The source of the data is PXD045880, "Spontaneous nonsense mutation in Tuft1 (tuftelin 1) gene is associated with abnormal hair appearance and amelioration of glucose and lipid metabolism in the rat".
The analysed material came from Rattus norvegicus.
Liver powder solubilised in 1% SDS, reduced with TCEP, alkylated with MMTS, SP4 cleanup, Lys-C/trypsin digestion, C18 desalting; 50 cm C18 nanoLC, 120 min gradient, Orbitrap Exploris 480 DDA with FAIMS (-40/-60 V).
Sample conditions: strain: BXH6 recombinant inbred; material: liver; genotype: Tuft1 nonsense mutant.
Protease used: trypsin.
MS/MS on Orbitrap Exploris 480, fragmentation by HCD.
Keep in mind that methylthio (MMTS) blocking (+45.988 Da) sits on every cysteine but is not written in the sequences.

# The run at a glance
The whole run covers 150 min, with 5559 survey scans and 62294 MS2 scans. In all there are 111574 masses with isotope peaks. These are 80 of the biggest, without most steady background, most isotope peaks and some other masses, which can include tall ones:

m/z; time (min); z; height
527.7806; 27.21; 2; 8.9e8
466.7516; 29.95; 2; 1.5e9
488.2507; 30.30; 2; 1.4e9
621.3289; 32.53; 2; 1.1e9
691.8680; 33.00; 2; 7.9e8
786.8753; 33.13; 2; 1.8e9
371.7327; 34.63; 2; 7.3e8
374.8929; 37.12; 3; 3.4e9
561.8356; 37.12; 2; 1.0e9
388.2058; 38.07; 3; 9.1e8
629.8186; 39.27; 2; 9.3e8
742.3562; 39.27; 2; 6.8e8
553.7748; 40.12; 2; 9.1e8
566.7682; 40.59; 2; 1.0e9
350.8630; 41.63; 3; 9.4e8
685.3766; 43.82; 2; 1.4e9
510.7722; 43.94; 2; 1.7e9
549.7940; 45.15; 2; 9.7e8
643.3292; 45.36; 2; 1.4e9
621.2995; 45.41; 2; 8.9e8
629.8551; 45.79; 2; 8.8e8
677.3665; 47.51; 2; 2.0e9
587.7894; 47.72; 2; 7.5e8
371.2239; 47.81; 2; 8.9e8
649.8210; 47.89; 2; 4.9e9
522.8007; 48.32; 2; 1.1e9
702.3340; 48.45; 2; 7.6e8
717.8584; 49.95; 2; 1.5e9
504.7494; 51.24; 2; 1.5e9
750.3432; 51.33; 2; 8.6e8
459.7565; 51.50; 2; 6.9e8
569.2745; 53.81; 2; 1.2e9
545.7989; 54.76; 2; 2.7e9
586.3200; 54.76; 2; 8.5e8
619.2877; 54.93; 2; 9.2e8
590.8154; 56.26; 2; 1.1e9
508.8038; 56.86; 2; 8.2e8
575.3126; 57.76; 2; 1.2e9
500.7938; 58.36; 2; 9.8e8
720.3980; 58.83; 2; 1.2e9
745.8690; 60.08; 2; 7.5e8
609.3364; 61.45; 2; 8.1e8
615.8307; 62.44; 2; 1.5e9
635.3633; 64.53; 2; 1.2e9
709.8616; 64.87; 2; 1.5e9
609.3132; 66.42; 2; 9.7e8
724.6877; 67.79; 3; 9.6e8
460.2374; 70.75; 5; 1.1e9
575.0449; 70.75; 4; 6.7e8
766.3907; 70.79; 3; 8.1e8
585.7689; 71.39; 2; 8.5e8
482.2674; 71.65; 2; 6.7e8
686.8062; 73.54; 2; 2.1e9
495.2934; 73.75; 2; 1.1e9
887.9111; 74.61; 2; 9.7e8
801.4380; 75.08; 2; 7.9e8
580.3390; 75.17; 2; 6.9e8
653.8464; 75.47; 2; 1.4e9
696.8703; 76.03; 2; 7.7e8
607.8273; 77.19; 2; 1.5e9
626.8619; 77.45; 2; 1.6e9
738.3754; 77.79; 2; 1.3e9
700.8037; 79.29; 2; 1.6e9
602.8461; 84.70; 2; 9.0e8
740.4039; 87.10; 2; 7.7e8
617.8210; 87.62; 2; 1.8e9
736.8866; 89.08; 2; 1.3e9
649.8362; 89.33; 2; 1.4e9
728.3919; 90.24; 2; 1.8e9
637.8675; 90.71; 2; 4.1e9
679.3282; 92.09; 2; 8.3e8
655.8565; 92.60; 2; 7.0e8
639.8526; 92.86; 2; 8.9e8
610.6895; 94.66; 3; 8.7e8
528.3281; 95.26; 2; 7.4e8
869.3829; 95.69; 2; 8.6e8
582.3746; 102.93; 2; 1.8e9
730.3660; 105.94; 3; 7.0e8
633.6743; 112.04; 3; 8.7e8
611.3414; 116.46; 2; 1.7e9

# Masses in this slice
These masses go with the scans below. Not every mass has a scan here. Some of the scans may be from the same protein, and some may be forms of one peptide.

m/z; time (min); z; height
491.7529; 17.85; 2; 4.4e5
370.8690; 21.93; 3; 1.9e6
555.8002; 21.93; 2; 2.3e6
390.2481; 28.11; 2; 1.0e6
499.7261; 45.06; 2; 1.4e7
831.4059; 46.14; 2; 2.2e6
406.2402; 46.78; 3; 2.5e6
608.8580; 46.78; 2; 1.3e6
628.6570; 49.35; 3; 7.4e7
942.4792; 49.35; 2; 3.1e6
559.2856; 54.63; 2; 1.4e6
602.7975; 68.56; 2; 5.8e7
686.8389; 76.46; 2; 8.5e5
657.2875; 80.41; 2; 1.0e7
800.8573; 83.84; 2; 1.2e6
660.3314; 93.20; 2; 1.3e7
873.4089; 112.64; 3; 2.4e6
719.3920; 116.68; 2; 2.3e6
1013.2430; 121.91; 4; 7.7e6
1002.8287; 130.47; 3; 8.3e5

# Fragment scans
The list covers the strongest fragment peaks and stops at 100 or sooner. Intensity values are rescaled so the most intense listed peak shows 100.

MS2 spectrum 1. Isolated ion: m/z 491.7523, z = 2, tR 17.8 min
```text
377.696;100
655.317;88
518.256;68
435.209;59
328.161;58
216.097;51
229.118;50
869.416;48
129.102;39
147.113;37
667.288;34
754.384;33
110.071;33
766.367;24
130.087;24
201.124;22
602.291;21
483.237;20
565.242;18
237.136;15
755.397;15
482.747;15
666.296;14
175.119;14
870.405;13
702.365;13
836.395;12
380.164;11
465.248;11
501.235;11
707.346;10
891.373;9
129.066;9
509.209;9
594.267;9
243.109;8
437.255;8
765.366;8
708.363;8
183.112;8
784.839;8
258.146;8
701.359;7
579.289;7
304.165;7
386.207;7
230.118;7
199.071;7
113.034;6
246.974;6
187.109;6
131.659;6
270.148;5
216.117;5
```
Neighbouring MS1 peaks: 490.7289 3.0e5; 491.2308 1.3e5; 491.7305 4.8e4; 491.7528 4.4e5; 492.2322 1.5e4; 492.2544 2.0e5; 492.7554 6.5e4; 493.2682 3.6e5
Peak assignments: {"147.113": "y1", "518.256": "y4", "655.317": "y5", "328.161": "y5 2+", "754.384": "y6", "377.696": "y6 2+", "869.416": "y7", "435.209": "y7 2+", "229.118": "b2", "465.248": "b4", "579.289": "b5", "707.346": "b6", "836.395": "b7", "129.102": "y1-H2O", "130.087": "y1-NH3", "258.146": "y2-H2O", "386.207": "y3-H2O", "501.235": "y4-NH3", "201.124": "a2", "482.747": "prec-H2O 2+", "483.237": "prec-NH3 2+", "237.136": "int. VH", "243.109": "int. NQ", "380.164": "int. HNQ", "509.209": "int. HNQE", "110.071": "immonium H", "230.118": "b2 13C"}
Proposed peptide: LDVHNQEK (99%)
Source protein: Farnesyl pyrophosphate synthase (Fdps, P05369)

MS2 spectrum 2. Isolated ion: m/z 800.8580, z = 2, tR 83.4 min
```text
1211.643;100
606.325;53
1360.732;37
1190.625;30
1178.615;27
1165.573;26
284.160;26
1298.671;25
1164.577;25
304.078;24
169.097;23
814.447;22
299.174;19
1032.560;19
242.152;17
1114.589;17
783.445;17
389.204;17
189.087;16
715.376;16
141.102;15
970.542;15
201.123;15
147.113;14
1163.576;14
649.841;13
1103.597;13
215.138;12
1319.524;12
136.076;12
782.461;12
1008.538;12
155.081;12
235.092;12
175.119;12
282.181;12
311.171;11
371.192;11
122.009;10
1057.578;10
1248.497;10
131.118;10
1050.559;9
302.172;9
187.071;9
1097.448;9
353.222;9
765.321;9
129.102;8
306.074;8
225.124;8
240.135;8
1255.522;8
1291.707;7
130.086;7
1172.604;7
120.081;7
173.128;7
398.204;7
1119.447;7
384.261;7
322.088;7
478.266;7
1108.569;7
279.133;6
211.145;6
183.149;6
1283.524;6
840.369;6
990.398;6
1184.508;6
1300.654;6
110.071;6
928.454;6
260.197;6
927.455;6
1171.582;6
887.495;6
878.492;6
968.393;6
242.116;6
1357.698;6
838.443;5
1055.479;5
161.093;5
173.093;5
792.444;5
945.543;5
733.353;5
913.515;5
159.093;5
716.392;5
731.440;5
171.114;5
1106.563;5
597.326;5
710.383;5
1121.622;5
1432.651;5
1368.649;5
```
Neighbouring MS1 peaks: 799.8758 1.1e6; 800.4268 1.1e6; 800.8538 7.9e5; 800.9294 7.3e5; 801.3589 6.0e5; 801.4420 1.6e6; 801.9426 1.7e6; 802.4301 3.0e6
Peak assignments: {"147.113": "y1", "990.398": "y7", "1119.447": "y8", "1248.497": "y9", "1319.524": "y10", "169.097": "b2", "282.181": "b3", "353.222": "b4", "129.102": "y1-H2O", "130.086": "y1-NH3", "1255.522": "y10-CH4SO", "141.102": "a2", "136.076": "immonium Y", "159.093": "immonium W"}
Proposed peptide: APLAEEWDYM[Oxidation]TMK (55%); or APLAEEWDYMTM[Oxidation]K (35%)
The site of the modification is ambiguous.
Source protein: Amine oxidase [flavin-containing] B (Maob, P19643)
Probably co-isolated: TSLSPGSGVVTYYLR (2+), giving y1 175.119, b2 189.087, b3 302.172, b4 389.204, y5 715.376, y6 814.447, y7 913.515, y10 1114.589, y11 1211.643, y12 1298.671

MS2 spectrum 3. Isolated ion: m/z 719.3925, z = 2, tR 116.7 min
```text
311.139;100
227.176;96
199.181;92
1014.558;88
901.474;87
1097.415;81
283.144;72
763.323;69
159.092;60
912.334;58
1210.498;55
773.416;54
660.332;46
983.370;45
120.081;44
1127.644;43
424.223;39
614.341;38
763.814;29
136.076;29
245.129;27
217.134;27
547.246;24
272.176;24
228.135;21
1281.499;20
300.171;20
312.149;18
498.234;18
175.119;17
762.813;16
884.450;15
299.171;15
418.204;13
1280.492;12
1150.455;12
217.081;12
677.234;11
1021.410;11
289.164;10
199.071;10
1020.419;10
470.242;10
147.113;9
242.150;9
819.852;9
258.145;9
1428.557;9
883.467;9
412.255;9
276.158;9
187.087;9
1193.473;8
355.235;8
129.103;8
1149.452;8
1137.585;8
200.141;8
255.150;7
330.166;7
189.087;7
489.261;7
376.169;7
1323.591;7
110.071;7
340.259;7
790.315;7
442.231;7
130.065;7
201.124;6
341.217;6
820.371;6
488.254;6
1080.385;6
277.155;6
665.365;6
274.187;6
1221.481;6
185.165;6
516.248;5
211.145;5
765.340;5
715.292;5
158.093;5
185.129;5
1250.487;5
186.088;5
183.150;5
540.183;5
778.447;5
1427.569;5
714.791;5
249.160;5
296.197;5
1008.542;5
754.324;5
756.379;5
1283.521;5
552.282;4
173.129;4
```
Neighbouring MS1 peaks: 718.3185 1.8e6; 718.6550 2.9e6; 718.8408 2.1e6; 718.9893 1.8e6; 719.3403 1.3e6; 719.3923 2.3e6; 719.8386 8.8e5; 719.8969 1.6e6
Peak assignments: {"175.119": "y1", "289.164": "y3", "418.204": "y4", "547.246": "y5", "660.332": "y6", "773.416": "y7", "901.474": "y8", "1014.558": "y9", "1127.644": "y10", "311.139": "b2", "424.223": "b3", "665.365": "b5", "778.447": "b6", "158.093": "y1-NH3", "883.467": "y8-H2O", "884.450": "y8-NH3", "442.231": "y8-H2O 2+", "283.144": "a2", "355.235": "int. IIQ", "120.081": "immonium F", "136.076": "immonium Y"}
Proposed peptide: FYIIQLLEEGGR (99%)
Source protein: Poly [ADP-ribose] polymerase (Parp3, A0A8I5ZLL0)
Probably co-isolated: ILLNACCPGWVR (2+), giving b2 227.176, y2 274.187, b3 340.259, y5 614.341, y7 912.334, y8 983.370, y9 1097.415, y10 1210.498, y11 1323.591

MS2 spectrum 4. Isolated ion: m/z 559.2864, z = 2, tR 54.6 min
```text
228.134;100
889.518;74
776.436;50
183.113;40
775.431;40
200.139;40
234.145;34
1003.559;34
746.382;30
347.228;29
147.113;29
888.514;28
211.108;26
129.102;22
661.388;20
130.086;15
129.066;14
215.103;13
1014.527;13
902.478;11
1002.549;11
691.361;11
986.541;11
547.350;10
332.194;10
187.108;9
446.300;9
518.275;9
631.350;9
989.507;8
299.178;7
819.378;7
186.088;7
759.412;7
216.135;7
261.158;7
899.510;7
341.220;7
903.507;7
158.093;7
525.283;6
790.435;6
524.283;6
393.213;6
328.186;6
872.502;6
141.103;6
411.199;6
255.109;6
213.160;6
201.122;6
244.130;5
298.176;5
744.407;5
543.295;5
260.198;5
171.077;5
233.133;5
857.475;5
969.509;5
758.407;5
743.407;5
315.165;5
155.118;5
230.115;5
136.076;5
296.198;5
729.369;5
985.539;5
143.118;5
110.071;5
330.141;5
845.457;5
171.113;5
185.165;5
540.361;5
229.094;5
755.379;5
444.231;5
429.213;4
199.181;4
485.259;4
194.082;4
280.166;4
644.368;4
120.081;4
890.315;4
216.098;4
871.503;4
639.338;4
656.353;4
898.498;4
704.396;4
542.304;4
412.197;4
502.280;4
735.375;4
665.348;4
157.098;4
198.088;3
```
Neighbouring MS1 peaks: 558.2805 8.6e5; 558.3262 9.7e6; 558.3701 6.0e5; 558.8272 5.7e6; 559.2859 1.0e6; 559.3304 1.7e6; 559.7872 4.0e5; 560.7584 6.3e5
Peak assignments: {"147.113": "y1", "261.158": "y2", "332.194": "y3", "518.275": "y4", "631.350": "y5", "746.382": "y6", "845.457": "y7", "902.478": "y8", "989.507": "y9", "129.066": "b2", "216.098": "b3", "129.102": "y1-H2O", "130.086": "y1-NH3", "244.130": "y2-NH3", "315.165": "y3-NH3", "729.369": "y6-NH3", "198.088": "b3-H2O", "255.109": "b4-H2O"}
Proposed peptide: GASGVDLWANK (99%)
Source protein: inositol-1,4-bisphosphate 1-phosphatase (Inpp1, A0ABK0LV86)
Probably co-isolated: LNLNNTVLSK (2+), giving b2 228.134, y2 234.145, b3 341.220, y3 347.228, y4 446.300, y5 547.350, y6 661.388, y7 775.431, y8 888.514

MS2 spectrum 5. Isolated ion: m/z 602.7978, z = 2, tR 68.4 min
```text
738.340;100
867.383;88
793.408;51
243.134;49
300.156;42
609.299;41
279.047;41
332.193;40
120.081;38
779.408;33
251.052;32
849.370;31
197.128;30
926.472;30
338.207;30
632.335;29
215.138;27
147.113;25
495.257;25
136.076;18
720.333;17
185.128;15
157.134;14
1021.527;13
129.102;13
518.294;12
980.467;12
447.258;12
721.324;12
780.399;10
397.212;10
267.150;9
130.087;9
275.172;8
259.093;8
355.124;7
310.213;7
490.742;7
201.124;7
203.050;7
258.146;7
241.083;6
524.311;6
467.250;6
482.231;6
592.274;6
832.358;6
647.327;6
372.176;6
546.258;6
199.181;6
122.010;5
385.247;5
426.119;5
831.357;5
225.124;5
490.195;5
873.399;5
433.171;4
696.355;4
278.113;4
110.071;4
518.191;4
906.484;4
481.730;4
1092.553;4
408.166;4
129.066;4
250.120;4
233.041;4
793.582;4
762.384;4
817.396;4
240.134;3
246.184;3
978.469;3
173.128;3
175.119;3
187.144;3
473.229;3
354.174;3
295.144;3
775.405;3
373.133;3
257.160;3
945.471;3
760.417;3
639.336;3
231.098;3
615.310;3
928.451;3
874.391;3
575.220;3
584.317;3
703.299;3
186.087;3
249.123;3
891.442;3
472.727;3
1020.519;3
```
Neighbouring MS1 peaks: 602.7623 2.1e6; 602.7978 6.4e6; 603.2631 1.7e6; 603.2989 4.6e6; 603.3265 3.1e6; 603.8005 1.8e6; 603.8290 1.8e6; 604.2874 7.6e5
Peak assignments: {"147.113": "y1", "275.172": "y2", "332.193": "y3", "495.257": "y4", "609.299": "y5", "738.340": "y6", "867.383": "y7", "980.467": "y8", "490.742": "y8 2+", "225.124": "b2", "338.207": "b3", "467.250": "b4", "873.399": "b7", "129.102": "y1-H2O", "130.087": "y1-NH3", "257.160": "y2-H2O", "258.146": "y2-NH3", "592.274": "y5-NH3", "720.333": "y6-H2O", "849.370": "y7-H2O", "481.730": "y8-H2O 2+", "197.128": "a2", "310.213": "a3", "186.087": "int. GQ", "215.138": "int. LE-CO", "231.098": "int. EE-CO", "241.083": "int. EE-H2O", "243.134": "int. LE", "250.120": "int. NY-CO", "259.093": "int. EE", "278.113": "int. NY", "355.124": "int. EEN-H2O", "372.176": "int. LEE", "373.133": "int. EEN", "136.076": "immonium Y"}
Proposed peptide: [Gln->pyro-Glu]-QILEENYGQK (99%)
Source protein: Farnesyl pyrophosphate synthase (Fdps, P05369)

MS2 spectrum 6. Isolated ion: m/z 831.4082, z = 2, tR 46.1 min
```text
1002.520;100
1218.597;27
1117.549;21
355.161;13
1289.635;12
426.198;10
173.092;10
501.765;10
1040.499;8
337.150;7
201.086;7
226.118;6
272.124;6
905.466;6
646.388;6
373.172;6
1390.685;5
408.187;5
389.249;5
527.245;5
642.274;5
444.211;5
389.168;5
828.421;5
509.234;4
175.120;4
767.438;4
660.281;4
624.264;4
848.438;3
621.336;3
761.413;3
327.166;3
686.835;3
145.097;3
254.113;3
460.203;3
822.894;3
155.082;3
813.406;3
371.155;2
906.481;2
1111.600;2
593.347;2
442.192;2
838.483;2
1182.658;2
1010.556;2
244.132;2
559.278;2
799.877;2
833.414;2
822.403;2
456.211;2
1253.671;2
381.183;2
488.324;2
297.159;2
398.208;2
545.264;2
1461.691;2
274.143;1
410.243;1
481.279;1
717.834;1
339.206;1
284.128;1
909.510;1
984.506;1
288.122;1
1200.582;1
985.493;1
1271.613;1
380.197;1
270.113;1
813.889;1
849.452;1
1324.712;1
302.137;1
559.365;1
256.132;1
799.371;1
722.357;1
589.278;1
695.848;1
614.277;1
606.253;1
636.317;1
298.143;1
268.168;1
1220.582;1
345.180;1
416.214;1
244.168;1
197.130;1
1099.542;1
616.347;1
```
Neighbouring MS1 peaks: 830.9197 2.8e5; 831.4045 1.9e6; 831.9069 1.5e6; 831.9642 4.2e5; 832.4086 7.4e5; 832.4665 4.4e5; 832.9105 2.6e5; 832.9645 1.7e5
Peak assignments: {"175.120": "y1", "389.249": "y3", "488.324": "y4", "559.365": "y5", "646.388": "y6", "761.413": "y7", "848.438": "y8", "905.466": "y9", "1002.520": "y10", "501.765": "y10 2+", "1117.549": "y11", "559.278": "y11 2+", "1218.597": "y12", "1289.635": "y13", "1390.685": "y14", "695.848": "y14 2+", "1461.691": "y15", "201.086": "b2", "272.124": "b3", "373.172": "b4", "444.211": "b5", "545.264": "b6", "660.281": "b7", "416.214": "y8-NH3 2+", "984.506": "y10-H2O", "985.493": "y10-NH3", "1099.542": "y11-H2O", "1200.582": "y12-H2O", "1271.613": "y13-H2O", "636.317": "y13-H2O 2+", "686.835": "y14-H2O 2+", "722.357": "y15-H2O 2+", "254.113": "b3-H2O", "355.161": "b4-H2O", "426.198": "b5-H2O", "527.245": "b6-H2O", "642.274": "b7-H2O", "173.092": "a2", "244.132": "a3", "345.180": "a4", "822.403": "prec-H2O 2+", "822.894": "prec-NH3 2+", "155.082": "int. PG", "371.155": "int. TDPG", "389.168": "int. TATD"}
Proposed peptide: EAATATDPGSDSAVTLR (99%)
Source protein: Solute carrier family 30, member 10 (Slc30a10, D3ZJB7)

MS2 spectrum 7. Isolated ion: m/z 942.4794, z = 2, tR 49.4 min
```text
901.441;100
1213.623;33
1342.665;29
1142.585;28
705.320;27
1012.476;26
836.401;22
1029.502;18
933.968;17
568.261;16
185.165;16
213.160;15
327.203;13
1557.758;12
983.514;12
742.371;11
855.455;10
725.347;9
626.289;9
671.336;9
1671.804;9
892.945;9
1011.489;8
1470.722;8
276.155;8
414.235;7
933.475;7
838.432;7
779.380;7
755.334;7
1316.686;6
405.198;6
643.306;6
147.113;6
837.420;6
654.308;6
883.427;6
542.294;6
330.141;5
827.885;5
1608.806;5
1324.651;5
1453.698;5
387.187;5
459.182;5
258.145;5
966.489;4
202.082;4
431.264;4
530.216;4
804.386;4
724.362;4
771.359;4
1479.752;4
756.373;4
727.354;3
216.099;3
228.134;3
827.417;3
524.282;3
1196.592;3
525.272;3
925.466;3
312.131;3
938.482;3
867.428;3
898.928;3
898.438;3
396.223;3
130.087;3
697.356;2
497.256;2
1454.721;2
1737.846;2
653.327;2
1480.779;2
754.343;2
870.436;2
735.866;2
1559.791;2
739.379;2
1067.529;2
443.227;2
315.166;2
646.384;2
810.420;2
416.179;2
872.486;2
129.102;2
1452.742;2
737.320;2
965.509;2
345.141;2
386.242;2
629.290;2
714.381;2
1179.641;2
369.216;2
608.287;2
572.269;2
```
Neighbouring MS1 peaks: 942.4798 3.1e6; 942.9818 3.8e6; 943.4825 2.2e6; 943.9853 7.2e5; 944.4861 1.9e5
Peak assignments: {"147.113": "y1", "276.155": "y2", "405.198": "y3", "568.261": "y4", "705.320": "y5", "804.386": "y6", "901.441": "y7", "1029.502": "y8", "1142.585": "y9", "1213.623": "y10", "1342.665": "y11", "1470.722": "y12", "735.866": "y12 2+", "1557.758": "y13", "779.380": "y13 2+", "1671.804": "y14", "836.401": "y14 2+", "892.945": "y15 2+", "213.160": "b2", "327.203": "b3", "414.235": "b4", "542.294": "b5", "671.336": "b6", "742.371": "b7", "855.455": "b8", "983.514": "b9", "1179.641": "b11", "1316.686": "b12", "1479.752": "b13", "1608.806": "b14", "1737.846": "b15", "129.102": "y1-H2O", "130.087": "y1-NH3", "258.145": "y2-H2O", "387.187": "y3-H2O", "883.427": "y7-H2O", "1011.489": "y8-H2O", "1012.476": "y8-NH3", "1196.592": "y10-NH3", "1324.651": "y11-H2O", "1453.698": "y12-NH3", "727.354": "y12-NH3 2+", "827.885": "y14-NH3 2+", "396.223": "b4-H2O", "524.282": "b5-H2O", "525.272": "b5-NH3", "653.327": "b6-H2O", "654.308": "b6-NH3", "724.362": "b7-H2O", "725.347": "b7-NH3", "838.432": "b8-NH3", "965.509": "b9-H2O", "966.489": "b9-NH3", "185.165": "a2", "386.242": "a4", "714.381": "a7", "933.475": "prec-H2O 2+", "933.968": "prec-NH3 2+", "202.082": "int. NS", "216.099": "int. SQ", "228.134": "int. LN", "312.131": "int. NSQ-H2O", "315.166": "int. LNS", "330.141": "int. NSQ", "345.141": "int. SQE", "416.179": "int. SQEA", "443.227": "int. LNSQ", "459.182": "int. NSQE", "626.289": "int. PVHYE", "755.334": "int. PVHYEE"}
Proposed peptide: VLNSQEALQPVHYEEK (99%)
Source protein: Amine oxidase [flavin-containing] B (Maob, P19643)

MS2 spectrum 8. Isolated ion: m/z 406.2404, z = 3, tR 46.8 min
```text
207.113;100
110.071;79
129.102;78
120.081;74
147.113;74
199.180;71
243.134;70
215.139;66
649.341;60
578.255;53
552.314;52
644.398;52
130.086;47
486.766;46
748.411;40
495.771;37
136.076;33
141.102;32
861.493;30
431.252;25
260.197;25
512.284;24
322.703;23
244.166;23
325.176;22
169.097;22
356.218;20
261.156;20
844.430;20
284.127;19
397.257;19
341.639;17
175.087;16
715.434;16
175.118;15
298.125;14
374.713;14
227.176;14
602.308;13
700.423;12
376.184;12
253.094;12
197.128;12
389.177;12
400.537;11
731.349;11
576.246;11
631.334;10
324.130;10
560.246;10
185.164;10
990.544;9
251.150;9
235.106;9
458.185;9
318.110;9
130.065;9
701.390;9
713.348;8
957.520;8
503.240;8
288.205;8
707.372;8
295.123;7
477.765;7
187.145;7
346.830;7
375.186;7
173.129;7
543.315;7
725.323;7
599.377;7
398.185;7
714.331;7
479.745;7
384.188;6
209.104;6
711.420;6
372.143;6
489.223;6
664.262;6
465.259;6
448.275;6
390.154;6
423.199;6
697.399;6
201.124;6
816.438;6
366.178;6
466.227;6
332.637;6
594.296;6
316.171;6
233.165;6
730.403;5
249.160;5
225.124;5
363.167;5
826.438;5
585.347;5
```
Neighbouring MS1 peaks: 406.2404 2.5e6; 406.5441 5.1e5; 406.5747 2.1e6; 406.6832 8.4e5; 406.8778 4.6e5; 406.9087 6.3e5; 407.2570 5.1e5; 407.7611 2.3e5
Peak assignments: {"147.113": "y1", "260.197": "y2", "397.257": "y3", "512.284": "y4", "649.341": "y5", "325.176": "y5 2+", "748.411": "y6", "374.713": "y6 2+", "861.493": "y7", "431.252": "y7 2+", "990.544": "y8", "495.771": "y8 2+", "552.314": "y9 2+", "227.176": "b2", "356.218": "b3", "957.520": "b8", "129.102": "y1-H2O", "130.086": "y1-NH3", "631.334": "y5-H2O", "316.171": "y5-H2O 2+", "730.403": "y6-H2O", "486.766": "y8-H2O 2+", "543.315": "y9-H2O 2+", "199.180": "a2", "366.178": "int. DHL", "390.154": "int. HDH", "489.223": "int. VHDH", "503.240": "int. HDHL", "110.071": "immonium H"}
Proposed peptide: ILELVHDHLK (99%)
Source protein: Signal transducer and activator of transcription (Stat2, Q5XI26)

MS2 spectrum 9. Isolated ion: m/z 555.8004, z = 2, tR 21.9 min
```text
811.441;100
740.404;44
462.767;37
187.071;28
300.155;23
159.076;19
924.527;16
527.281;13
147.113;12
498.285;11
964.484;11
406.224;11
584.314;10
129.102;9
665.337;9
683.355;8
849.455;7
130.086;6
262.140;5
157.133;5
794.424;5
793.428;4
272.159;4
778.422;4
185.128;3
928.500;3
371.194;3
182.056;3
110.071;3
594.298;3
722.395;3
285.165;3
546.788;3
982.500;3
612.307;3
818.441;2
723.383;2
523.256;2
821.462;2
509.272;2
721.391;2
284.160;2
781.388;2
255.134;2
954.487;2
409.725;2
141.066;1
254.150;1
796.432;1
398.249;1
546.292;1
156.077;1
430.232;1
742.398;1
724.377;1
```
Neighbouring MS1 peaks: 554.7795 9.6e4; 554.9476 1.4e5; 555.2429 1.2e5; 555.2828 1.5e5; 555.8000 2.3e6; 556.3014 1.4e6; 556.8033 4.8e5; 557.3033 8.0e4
Peak assignments: {"147.113": "y1", "262.140": "y2", "430.232": "y4", "527.281": "y5", "740.404": "y7", "811.441": "y8", "406.224": "y8 2+", "924.527": "y9", "462.767": "y9 2+", "498.285": "y10 2+", "187.071": "b2", "300.155": "b3", "371.194": "b4", "584.314": "b6", "778.422": "b8", "849.455": "b9", "964.484": "b10", "129.102": "y1-H2O", "130.086": "y1-NH3", "509.272": "y5-H2O", "722.395": "y7-H2O", "723.383": "y7-NH3", "793.428": "y8-H2O", "159.076": "a2", "272.159": "a3", "821.462": "a9", "546.788": "prec-H2O 2+", "157.133": "int. AI-CO", "185.128": "int. AI", "285.165": "int. AGR", "398.249": "int. IAGR"}
Proposed peptide: DAIAGRPPADK (99%)
Source protein: Atlastin-3 (Atl3, Q0ZHH6)

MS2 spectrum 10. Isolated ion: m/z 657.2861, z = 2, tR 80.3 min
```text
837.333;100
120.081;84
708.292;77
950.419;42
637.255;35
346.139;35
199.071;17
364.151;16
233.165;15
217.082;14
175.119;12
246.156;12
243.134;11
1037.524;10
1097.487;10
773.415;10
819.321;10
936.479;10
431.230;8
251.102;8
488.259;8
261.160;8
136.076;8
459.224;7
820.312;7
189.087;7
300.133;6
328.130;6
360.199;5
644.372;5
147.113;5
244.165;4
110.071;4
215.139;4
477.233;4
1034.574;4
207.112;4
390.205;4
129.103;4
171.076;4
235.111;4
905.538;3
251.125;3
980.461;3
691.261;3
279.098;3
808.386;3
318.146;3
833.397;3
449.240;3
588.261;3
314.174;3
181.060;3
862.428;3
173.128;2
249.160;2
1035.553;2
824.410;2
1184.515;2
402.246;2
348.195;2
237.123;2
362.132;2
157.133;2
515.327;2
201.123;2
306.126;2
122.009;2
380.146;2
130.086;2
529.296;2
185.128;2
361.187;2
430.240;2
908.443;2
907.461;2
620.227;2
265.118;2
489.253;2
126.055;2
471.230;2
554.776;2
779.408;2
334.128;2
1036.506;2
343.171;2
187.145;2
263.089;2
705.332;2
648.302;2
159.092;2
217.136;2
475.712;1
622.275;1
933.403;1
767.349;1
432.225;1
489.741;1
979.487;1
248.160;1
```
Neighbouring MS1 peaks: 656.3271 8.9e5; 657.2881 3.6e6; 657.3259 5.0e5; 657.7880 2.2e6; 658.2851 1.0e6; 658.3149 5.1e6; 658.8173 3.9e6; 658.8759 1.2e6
Peak assignments: {"175.119": "y1", "246.156": "y2", "360.199": "y3", "488.259": "y4", "637.255": "y5", "708.292": "y6", "837.333": "y7", "950.419": "y8", "475.712": "y8 2+", "1097.487": "y9", "1184.515": "y10", "217.082": "b2", "364.151": "b3", "477.233": "b4", "343.171": "y3-NH3", "471.230": "y4-NH3", "620.227": "y5-NH3", "691.261": "y6-NH3", "819.321": "y7-H2O", "820.312": "y7-NH3", "199.071": "b2-H2O", "346.139": "b3-H2O", "459.224": "b4-H2O", "588.261": "b5-H2O", "189.087": "a2", "449.240": "a4", "215.139": "int. LE-CO", "233.165": "int. FL-CO", "243.134": "int. LE", "261.160": "int. FL", "314.174": "int. LEA", "390.205": "int. FLE", "120.081": "immonium F"}
Proposed peptide: ESFLEACQNAR (99%)
Source protein: Squalene monooxygenase (Sqle, P52020)

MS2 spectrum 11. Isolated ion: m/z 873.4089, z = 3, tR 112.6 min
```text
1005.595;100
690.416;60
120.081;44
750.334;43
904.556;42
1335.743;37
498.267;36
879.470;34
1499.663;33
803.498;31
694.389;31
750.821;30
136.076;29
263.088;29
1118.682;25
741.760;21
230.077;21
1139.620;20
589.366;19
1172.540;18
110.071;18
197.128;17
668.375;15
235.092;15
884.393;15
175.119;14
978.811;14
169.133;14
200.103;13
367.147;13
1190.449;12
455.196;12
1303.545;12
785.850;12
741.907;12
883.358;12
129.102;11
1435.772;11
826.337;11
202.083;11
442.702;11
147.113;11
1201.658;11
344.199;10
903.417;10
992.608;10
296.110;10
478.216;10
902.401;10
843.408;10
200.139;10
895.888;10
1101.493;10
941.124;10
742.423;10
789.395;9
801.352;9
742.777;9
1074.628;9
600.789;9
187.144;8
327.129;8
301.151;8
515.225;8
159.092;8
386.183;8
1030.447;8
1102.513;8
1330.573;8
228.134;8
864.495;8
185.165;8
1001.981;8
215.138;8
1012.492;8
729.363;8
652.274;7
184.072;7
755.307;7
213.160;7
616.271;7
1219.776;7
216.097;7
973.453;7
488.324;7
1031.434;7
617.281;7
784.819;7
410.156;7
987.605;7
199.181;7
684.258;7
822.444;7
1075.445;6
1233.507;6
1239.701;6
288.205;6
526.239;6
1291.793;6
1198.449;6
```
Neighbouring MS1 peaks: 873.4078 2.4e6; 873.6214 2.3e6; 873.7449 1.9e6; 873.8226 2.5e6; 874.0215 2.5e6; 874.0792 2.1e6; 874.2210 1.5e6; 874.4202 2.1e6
Peak assignments: {"175.119": "y1", "288.205": "y2", "488.324": "y4", "589.366": "y5", "690.416": "y6", "803.498": "y7", "904.556": "y8", "1005.595": "y9", "1118.682": "y10", "1001.981": "y18 2+", "386.183": "b3", "515.225": "b4", "616.271": "b5", "729.363": "b6", "843.408": "b7", "741.760": "b13-H2O 2+", "110.071": "immonium H", "120.081": "immonium F"}
Proposed peptide: TFHETLNCCGSNTLTTLTTTVLR (99%)
Source protein: 26 kDa cell surface protein TAPA-1 (rCG_47614, A6HYA2)

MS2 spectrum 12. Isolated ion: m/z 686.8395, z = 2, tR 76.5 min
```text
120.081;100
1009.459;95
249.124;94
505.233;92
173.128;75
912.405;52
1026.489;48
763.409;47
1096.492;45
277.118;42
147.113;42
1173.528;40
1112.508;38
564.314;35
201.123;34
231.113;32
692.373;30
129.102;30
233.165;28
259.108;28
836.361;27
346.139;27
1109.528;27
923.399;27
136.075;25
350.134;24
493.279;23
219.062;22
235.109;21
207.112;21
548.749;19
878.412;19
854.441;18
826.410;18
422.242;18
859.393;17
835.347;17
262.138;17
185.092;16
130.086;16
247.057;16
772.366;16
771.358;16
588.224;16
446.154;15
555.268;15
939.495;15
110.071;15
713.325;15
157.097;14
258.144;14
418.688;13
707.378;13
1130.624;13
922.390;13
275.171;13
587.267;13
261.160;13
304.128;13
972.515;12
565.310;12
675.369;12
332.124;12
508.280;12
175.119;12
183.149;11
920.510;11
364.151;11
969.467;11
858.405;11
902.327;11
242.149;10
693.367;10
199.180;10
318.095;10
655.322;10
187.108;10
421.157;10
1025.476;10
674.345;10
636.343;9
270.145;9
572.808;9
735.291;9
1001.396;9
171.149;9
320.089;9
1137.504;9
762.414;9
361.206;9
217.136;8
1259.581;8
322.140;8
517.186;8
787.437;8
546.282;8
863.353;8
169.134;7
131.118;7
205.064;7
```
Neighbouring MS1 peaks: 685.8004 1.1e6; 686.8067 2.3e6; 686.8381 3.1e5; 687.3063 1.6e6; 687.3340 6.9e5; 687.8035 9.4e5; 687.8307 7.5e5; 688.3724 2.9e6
Peak assignments: {"147.113": "y1", "878.412": "y8", "1025.476": "y9", "1112.508": "y10", "1259.581": "y11", "261.160": "b2", "129.102": "y1-H2O", "130.086": "y1-NH3", "258.144": "y2-H2O", "233.165": "a2", "120.081": "immonium F"}
Proposed peptide: IFSFSADSELEK (90%)
Source protein: Arf-GAP with Rho-GAP domain, ANK repeat and PH domain-containing protein 1 (Arap1, A0A8I6AQA1)
Probably co-isolated: EFSPCAQAAFQK (2+), giving y2 275.171, b2 277.118, b3 364.151, y3 422.242, y4 493.279, y5 564.314, y6 692.373, y7 763.409, y8 912.405, y9 1009.459, y10 1096.492

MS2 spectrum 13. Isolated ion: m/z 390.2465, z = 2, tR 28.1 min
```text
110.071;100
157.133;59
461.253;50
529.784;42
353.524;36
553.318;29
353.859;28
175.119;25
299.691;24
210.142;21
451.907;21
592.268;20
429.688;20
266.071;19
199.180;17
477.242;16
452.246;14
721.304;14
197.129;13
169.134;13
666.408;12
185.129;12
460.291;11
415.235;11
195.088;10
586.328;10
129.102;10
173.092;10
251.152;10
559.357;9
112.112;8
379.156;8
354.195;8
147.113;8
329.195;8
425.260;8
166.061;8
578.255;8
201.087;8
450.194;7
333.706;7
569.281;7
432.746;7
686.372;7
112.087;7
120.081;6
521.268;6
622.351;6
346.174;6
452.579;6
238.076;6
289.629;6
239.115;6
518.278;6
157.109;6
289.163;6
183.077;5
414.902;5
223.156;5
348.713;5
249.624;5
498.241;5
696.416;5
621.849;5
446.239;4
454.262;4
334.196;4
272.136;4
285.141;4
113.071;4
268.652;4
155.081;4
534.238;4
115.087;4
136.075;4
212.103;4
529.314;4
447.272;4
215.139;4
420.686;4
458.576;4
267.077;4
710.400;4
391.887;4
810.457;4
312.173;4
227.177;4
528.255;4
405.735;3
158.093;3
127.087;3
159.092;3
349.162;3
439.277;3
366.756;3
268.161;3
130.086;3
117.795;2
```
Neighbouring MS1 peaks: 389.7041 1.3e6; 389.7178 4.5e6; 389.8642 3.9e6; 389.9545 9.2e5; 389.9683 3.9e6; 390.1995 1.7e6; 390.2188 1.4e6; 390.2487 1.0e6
Peak assignments: {"175.119": "y1", "312.173": "y2", "425.260": "y3", "553.318": "y5", "666.408": "y6", "333.706": "y6 2+", "227.177": "b2", "157.109": "y1-H2O", "158.093": "y1-NH3", "268.652": "y5-NH3 2+", "199.180": "a2", "110.071": "immonium H", "112.087": "immonium R-NH3"}
Proposed peptide: ILAGLHR (95%)
Source protein: Arf-GAP with Rho-GAP domain, ANK repeat and PH domain-containing protein 1 (Arap1, A0A8I6AQA1)

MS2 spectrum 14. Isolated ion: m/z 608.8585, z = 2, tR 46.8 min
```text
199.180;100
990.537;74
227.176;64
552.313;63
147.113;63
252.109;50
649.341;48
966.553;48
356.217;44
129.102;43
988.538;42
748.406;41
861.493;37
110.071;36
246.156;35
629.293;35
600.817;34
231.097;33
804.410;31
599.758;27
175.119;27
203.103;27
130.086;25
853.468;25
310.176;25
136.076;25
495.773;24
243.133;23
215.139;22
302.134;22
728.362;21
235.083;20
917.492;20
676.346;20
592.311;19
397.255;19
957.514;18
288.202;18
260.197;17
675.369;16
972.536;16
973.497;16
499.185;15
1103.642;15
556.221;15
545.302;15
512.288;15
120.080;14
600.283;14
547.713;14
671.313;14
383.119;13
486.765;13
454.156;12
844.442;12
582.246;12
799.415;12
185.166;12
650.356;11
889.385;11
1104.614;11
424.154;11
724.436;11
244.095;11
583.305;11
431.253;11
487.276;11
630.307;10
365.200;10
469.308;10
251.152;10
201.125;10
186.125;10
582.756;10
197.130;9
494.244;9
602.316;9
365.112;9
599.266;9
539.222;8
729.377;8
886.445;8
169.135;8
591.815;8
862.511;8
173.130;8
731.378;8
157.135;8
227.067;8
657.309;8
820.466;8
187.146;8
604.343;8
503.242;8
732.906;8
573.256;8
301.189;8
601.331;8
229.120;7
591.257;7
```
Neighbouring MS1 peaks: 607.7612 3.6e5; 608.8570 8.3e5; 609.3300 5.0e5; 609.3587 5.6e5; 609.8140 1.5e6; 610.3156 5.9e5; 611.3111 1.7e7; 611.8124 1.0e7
The same neutral mass as scan 8, in a different charge state and at about the same time. Shared peaks include that scan's y3, y5, y6, y7, y7 2+, y8, y8 2+ and y9 2+.
Peak assignments: {"147.113": "y1", "260.197": "y2", "397.255": "y3", "649.341": "y5", "748.406": "y6", "861.493": "y7", "431.253": "y7 2+", "990.537": "y8", "495.773": "y8 2+", "552.313": "y9 2+", "227.176": "b2", "356.217": "b3", "957.514": "b8", "129.102": "y1-H2O", "130.086": "y1-NH3", "731.378": "y6-NH3", "486.765": "y8-H2O 2+", "199.180": "a2", "110.071": "immonium H"}
Proposed peptide: ILELVHDHLK (99%)
Source protein: Signal transducer and activator of transcription (Stat2, Q5XI26)
Probably co-isolated: TEALEALQSEK (2+), giving b2 231.097, b3 302.134, y6 675.369, y7 804.410, y8 917.492

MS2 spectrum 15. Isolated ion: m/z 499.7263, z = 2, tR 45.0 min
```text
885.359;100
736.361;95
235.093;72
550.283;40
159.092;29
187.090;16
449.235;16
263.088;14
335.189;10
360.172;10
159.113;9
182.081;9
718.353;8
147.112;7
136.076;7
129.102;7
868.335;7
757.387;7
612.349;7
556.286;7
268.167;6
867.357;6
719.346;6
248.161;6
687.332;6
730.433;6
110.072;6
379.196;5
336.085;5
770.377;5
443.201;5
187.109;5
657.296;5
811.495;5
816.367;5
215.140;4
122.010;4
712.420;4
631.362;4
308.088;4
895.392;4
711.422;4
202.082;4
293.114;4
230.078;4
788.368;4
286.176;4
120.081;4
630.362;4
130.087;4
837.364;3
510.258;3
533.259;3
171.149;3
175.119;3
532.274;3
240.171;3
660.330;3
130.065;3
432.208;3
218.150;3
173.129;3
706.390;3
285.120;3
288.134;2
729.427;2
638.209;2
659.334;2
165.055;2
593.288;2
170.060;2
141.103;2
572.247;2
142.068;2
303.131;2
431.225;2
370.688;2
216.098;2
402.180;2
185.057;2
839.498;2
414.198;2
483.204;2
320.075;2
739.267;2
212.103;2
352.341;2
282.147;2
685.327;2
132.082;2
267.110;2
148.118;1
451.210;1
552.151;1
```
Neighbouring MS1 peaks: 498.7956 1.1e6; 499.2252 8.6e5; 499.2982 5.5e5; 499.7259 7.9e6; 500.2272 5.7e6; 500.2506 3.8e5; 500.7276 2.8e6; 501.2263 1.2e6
Peak assignments: {"147.112": "y1", "248.161": "y2", "335.189": "y3", "449.235": "y4", "550.283": "y5", "736.361": "y6", "885.359": "y7", "263.088": "b2", "129.102": "y1-H2O", "130.087": "y1-NH3", "431.225": "y4-H2O", "432.208": "y4-NH3", "532.274": "y5-H2O", "533.259": "y5-NH3", "718.353": "y6-H2O", "360.172": "y6-NH3 2+", "868.335": "y7-NH3", "235.093": "a2", "202.082": "int. NS", "216.098": "int. TN", "285.120": "int. TNS-H2O", "288.134": "int. WT", "303.131": "int. TNS", "308.088": "int. CW-CO", "336.085": "int. CW", "402.180": "int. WTN", "159.092": "immonium W"}
Proposed peptide: ICWTNSTK (99%)
Source protein: Amine oxidase [flavin-containing] B (Maob, P19643)

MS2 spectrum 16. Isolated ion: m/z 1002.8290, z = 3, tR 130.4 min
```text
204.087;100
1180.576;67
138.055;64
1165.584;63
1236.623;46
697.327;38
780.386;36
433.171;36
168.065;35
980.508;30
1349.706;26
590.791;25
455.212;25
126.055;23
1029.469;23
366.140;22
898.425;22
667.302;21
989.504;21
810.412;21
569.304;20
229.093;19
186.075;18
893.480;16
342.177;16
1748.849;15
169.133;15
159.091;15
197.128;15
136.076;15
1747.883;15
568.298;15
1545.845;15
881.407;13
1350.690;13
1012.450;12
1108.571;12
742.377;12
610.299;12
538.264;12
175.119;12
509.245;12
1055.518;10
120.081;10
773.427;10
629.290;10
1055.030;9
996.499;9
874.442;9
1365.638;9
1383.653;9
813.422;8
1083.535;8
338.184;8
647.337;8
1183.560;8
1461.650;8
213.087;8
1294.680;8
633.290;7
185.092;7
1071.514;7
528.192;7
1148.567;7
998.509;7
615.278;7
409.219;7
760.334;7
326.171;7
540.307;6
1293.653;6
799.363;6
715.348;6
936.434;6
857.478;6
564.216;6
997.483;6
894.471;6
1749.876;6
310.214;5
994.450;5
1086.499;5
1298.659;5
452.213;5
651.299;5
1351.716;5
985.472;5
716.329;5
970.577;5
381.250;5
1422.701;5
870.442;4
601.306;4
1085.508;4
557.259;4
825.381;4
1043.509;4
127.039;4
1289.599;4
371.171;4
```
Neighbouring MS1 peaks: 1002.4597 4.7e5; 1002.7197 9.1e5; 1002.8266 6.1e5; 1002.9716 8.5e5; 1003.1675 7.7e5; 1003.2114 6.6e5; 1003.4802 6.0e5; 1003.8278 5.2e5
Peak assignments: {"175.119": "y1", "338.184": "y2", "409.219": "y3", "538.264": "y4", "667.302": "y5", "780.386": "y6", "893.480": "y7", "980.508": "y8", "1108.571": "y9", "1165.584": "y10", "1236.623": "y11", "1349.706": "y12", "1545.845": "y14", "773.427": "y14 2+", "989.504": "y18 2+", "1055.030": "y19 2+", "229.093": "b2", "342.177": "b3", "569.304": "b5", "799.363": "b7", "898.425": "b8", "1029.469": "b9", "1289.599": "b11", "1461.650": "b13", "1148.567": "y10-NH3", "610.299": "y11-NH3 2+", "881.407": "b8-NH3", "1012.450": "b9-NH3", "310.214": "int. PVL", "381.250": "int. PVLA", "433.171": "int. PYGD", "629.290": "int. PYGDPV", "136.076": "immonium Y"}
Proposed peptide: NNINIDDVMPYGDPVLAGQSIIEEAYR (99%)
Source protein: Signal transducer and activator of transcription (Stat2, Q5XI26)

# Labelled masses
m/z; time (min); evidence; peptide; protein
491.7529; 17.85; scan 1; LDVHNQEK; Fdps
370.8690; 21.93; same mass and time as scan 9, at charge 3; DAIAGRPPADK; Atl3
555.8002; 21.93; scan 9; DAIAGRPPADK; Atl3
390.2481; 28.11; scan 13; ILAGLHR; Arap1
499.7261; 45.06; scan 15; ICWTNSTK; Maob
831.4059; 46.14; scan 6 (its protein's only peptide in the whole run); EAATATDPGSDSAVTLR; Slc30a10 (rests on one peptide)
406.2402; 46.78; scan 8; ILELVHDHLK; Stat2
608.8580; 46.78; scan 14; ILELVHDHLK; Stat2
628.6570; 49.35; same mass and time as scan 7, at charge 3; VLNSQEALQPVHYEEK; Maob
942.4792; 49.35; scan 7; VLNSQEALQPVHYEEK; Maob
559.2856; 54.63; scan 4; GASGVDLWANK; Inpp1
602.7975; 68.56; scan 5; [Gln->pyro-Glu]-QILEENYGQK; Fdps
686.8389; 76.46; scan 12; IFSFSADSELEK; Arap1
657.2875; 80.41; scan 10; ESFLEACQNAR; Sqle
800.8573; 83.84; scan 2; APLAEEWDYM[Oxidation]TMK (site uncertain); Maob
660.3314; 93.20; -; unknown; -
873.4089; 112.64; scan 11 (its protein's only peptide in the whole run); TFHETLNCCGSNTLTTLTTTVLR; 26 kDa cell surface protein TAPA-1 (A6HYA2) (rests on one peptide)
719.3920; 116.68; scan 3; FYIIQLLEEGGR; Parp3
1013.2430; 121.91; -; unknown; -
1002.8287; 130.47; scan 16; NNINIDDVMPYGDPVLAGQSIIEEAYR; Stat2

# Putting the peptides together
- Scans 1 and 5: 2 peptides of Farnesyl pyrophosphate synthase (Fdps, P05369). These scans cover residues 7-14 and 284-293 of its 353 residues.
- Scans 2, 7 and 15: 3 peptides of Amine oxidase [flavin-containing] B (Maob, P19643). These scans cover residues 137-149, 155-162 and 371-386 of its 520 residues.
- Scans 8, 14 and 16: 2 peptides of Signal transducer and activator of transcription (Stat2, Q5XI26). These scans cover residues 560-569 and 799-825 of its 842 residues.
- Scans 12 and 13: 2 peptides of Arf-GAP with Rho-GAP domain, ANK repeat and PH domain-containing protein 1 (Arap1, A0A8I6AQA1). These scans cover residues 60-66 and 510-521 of its 1454 residues.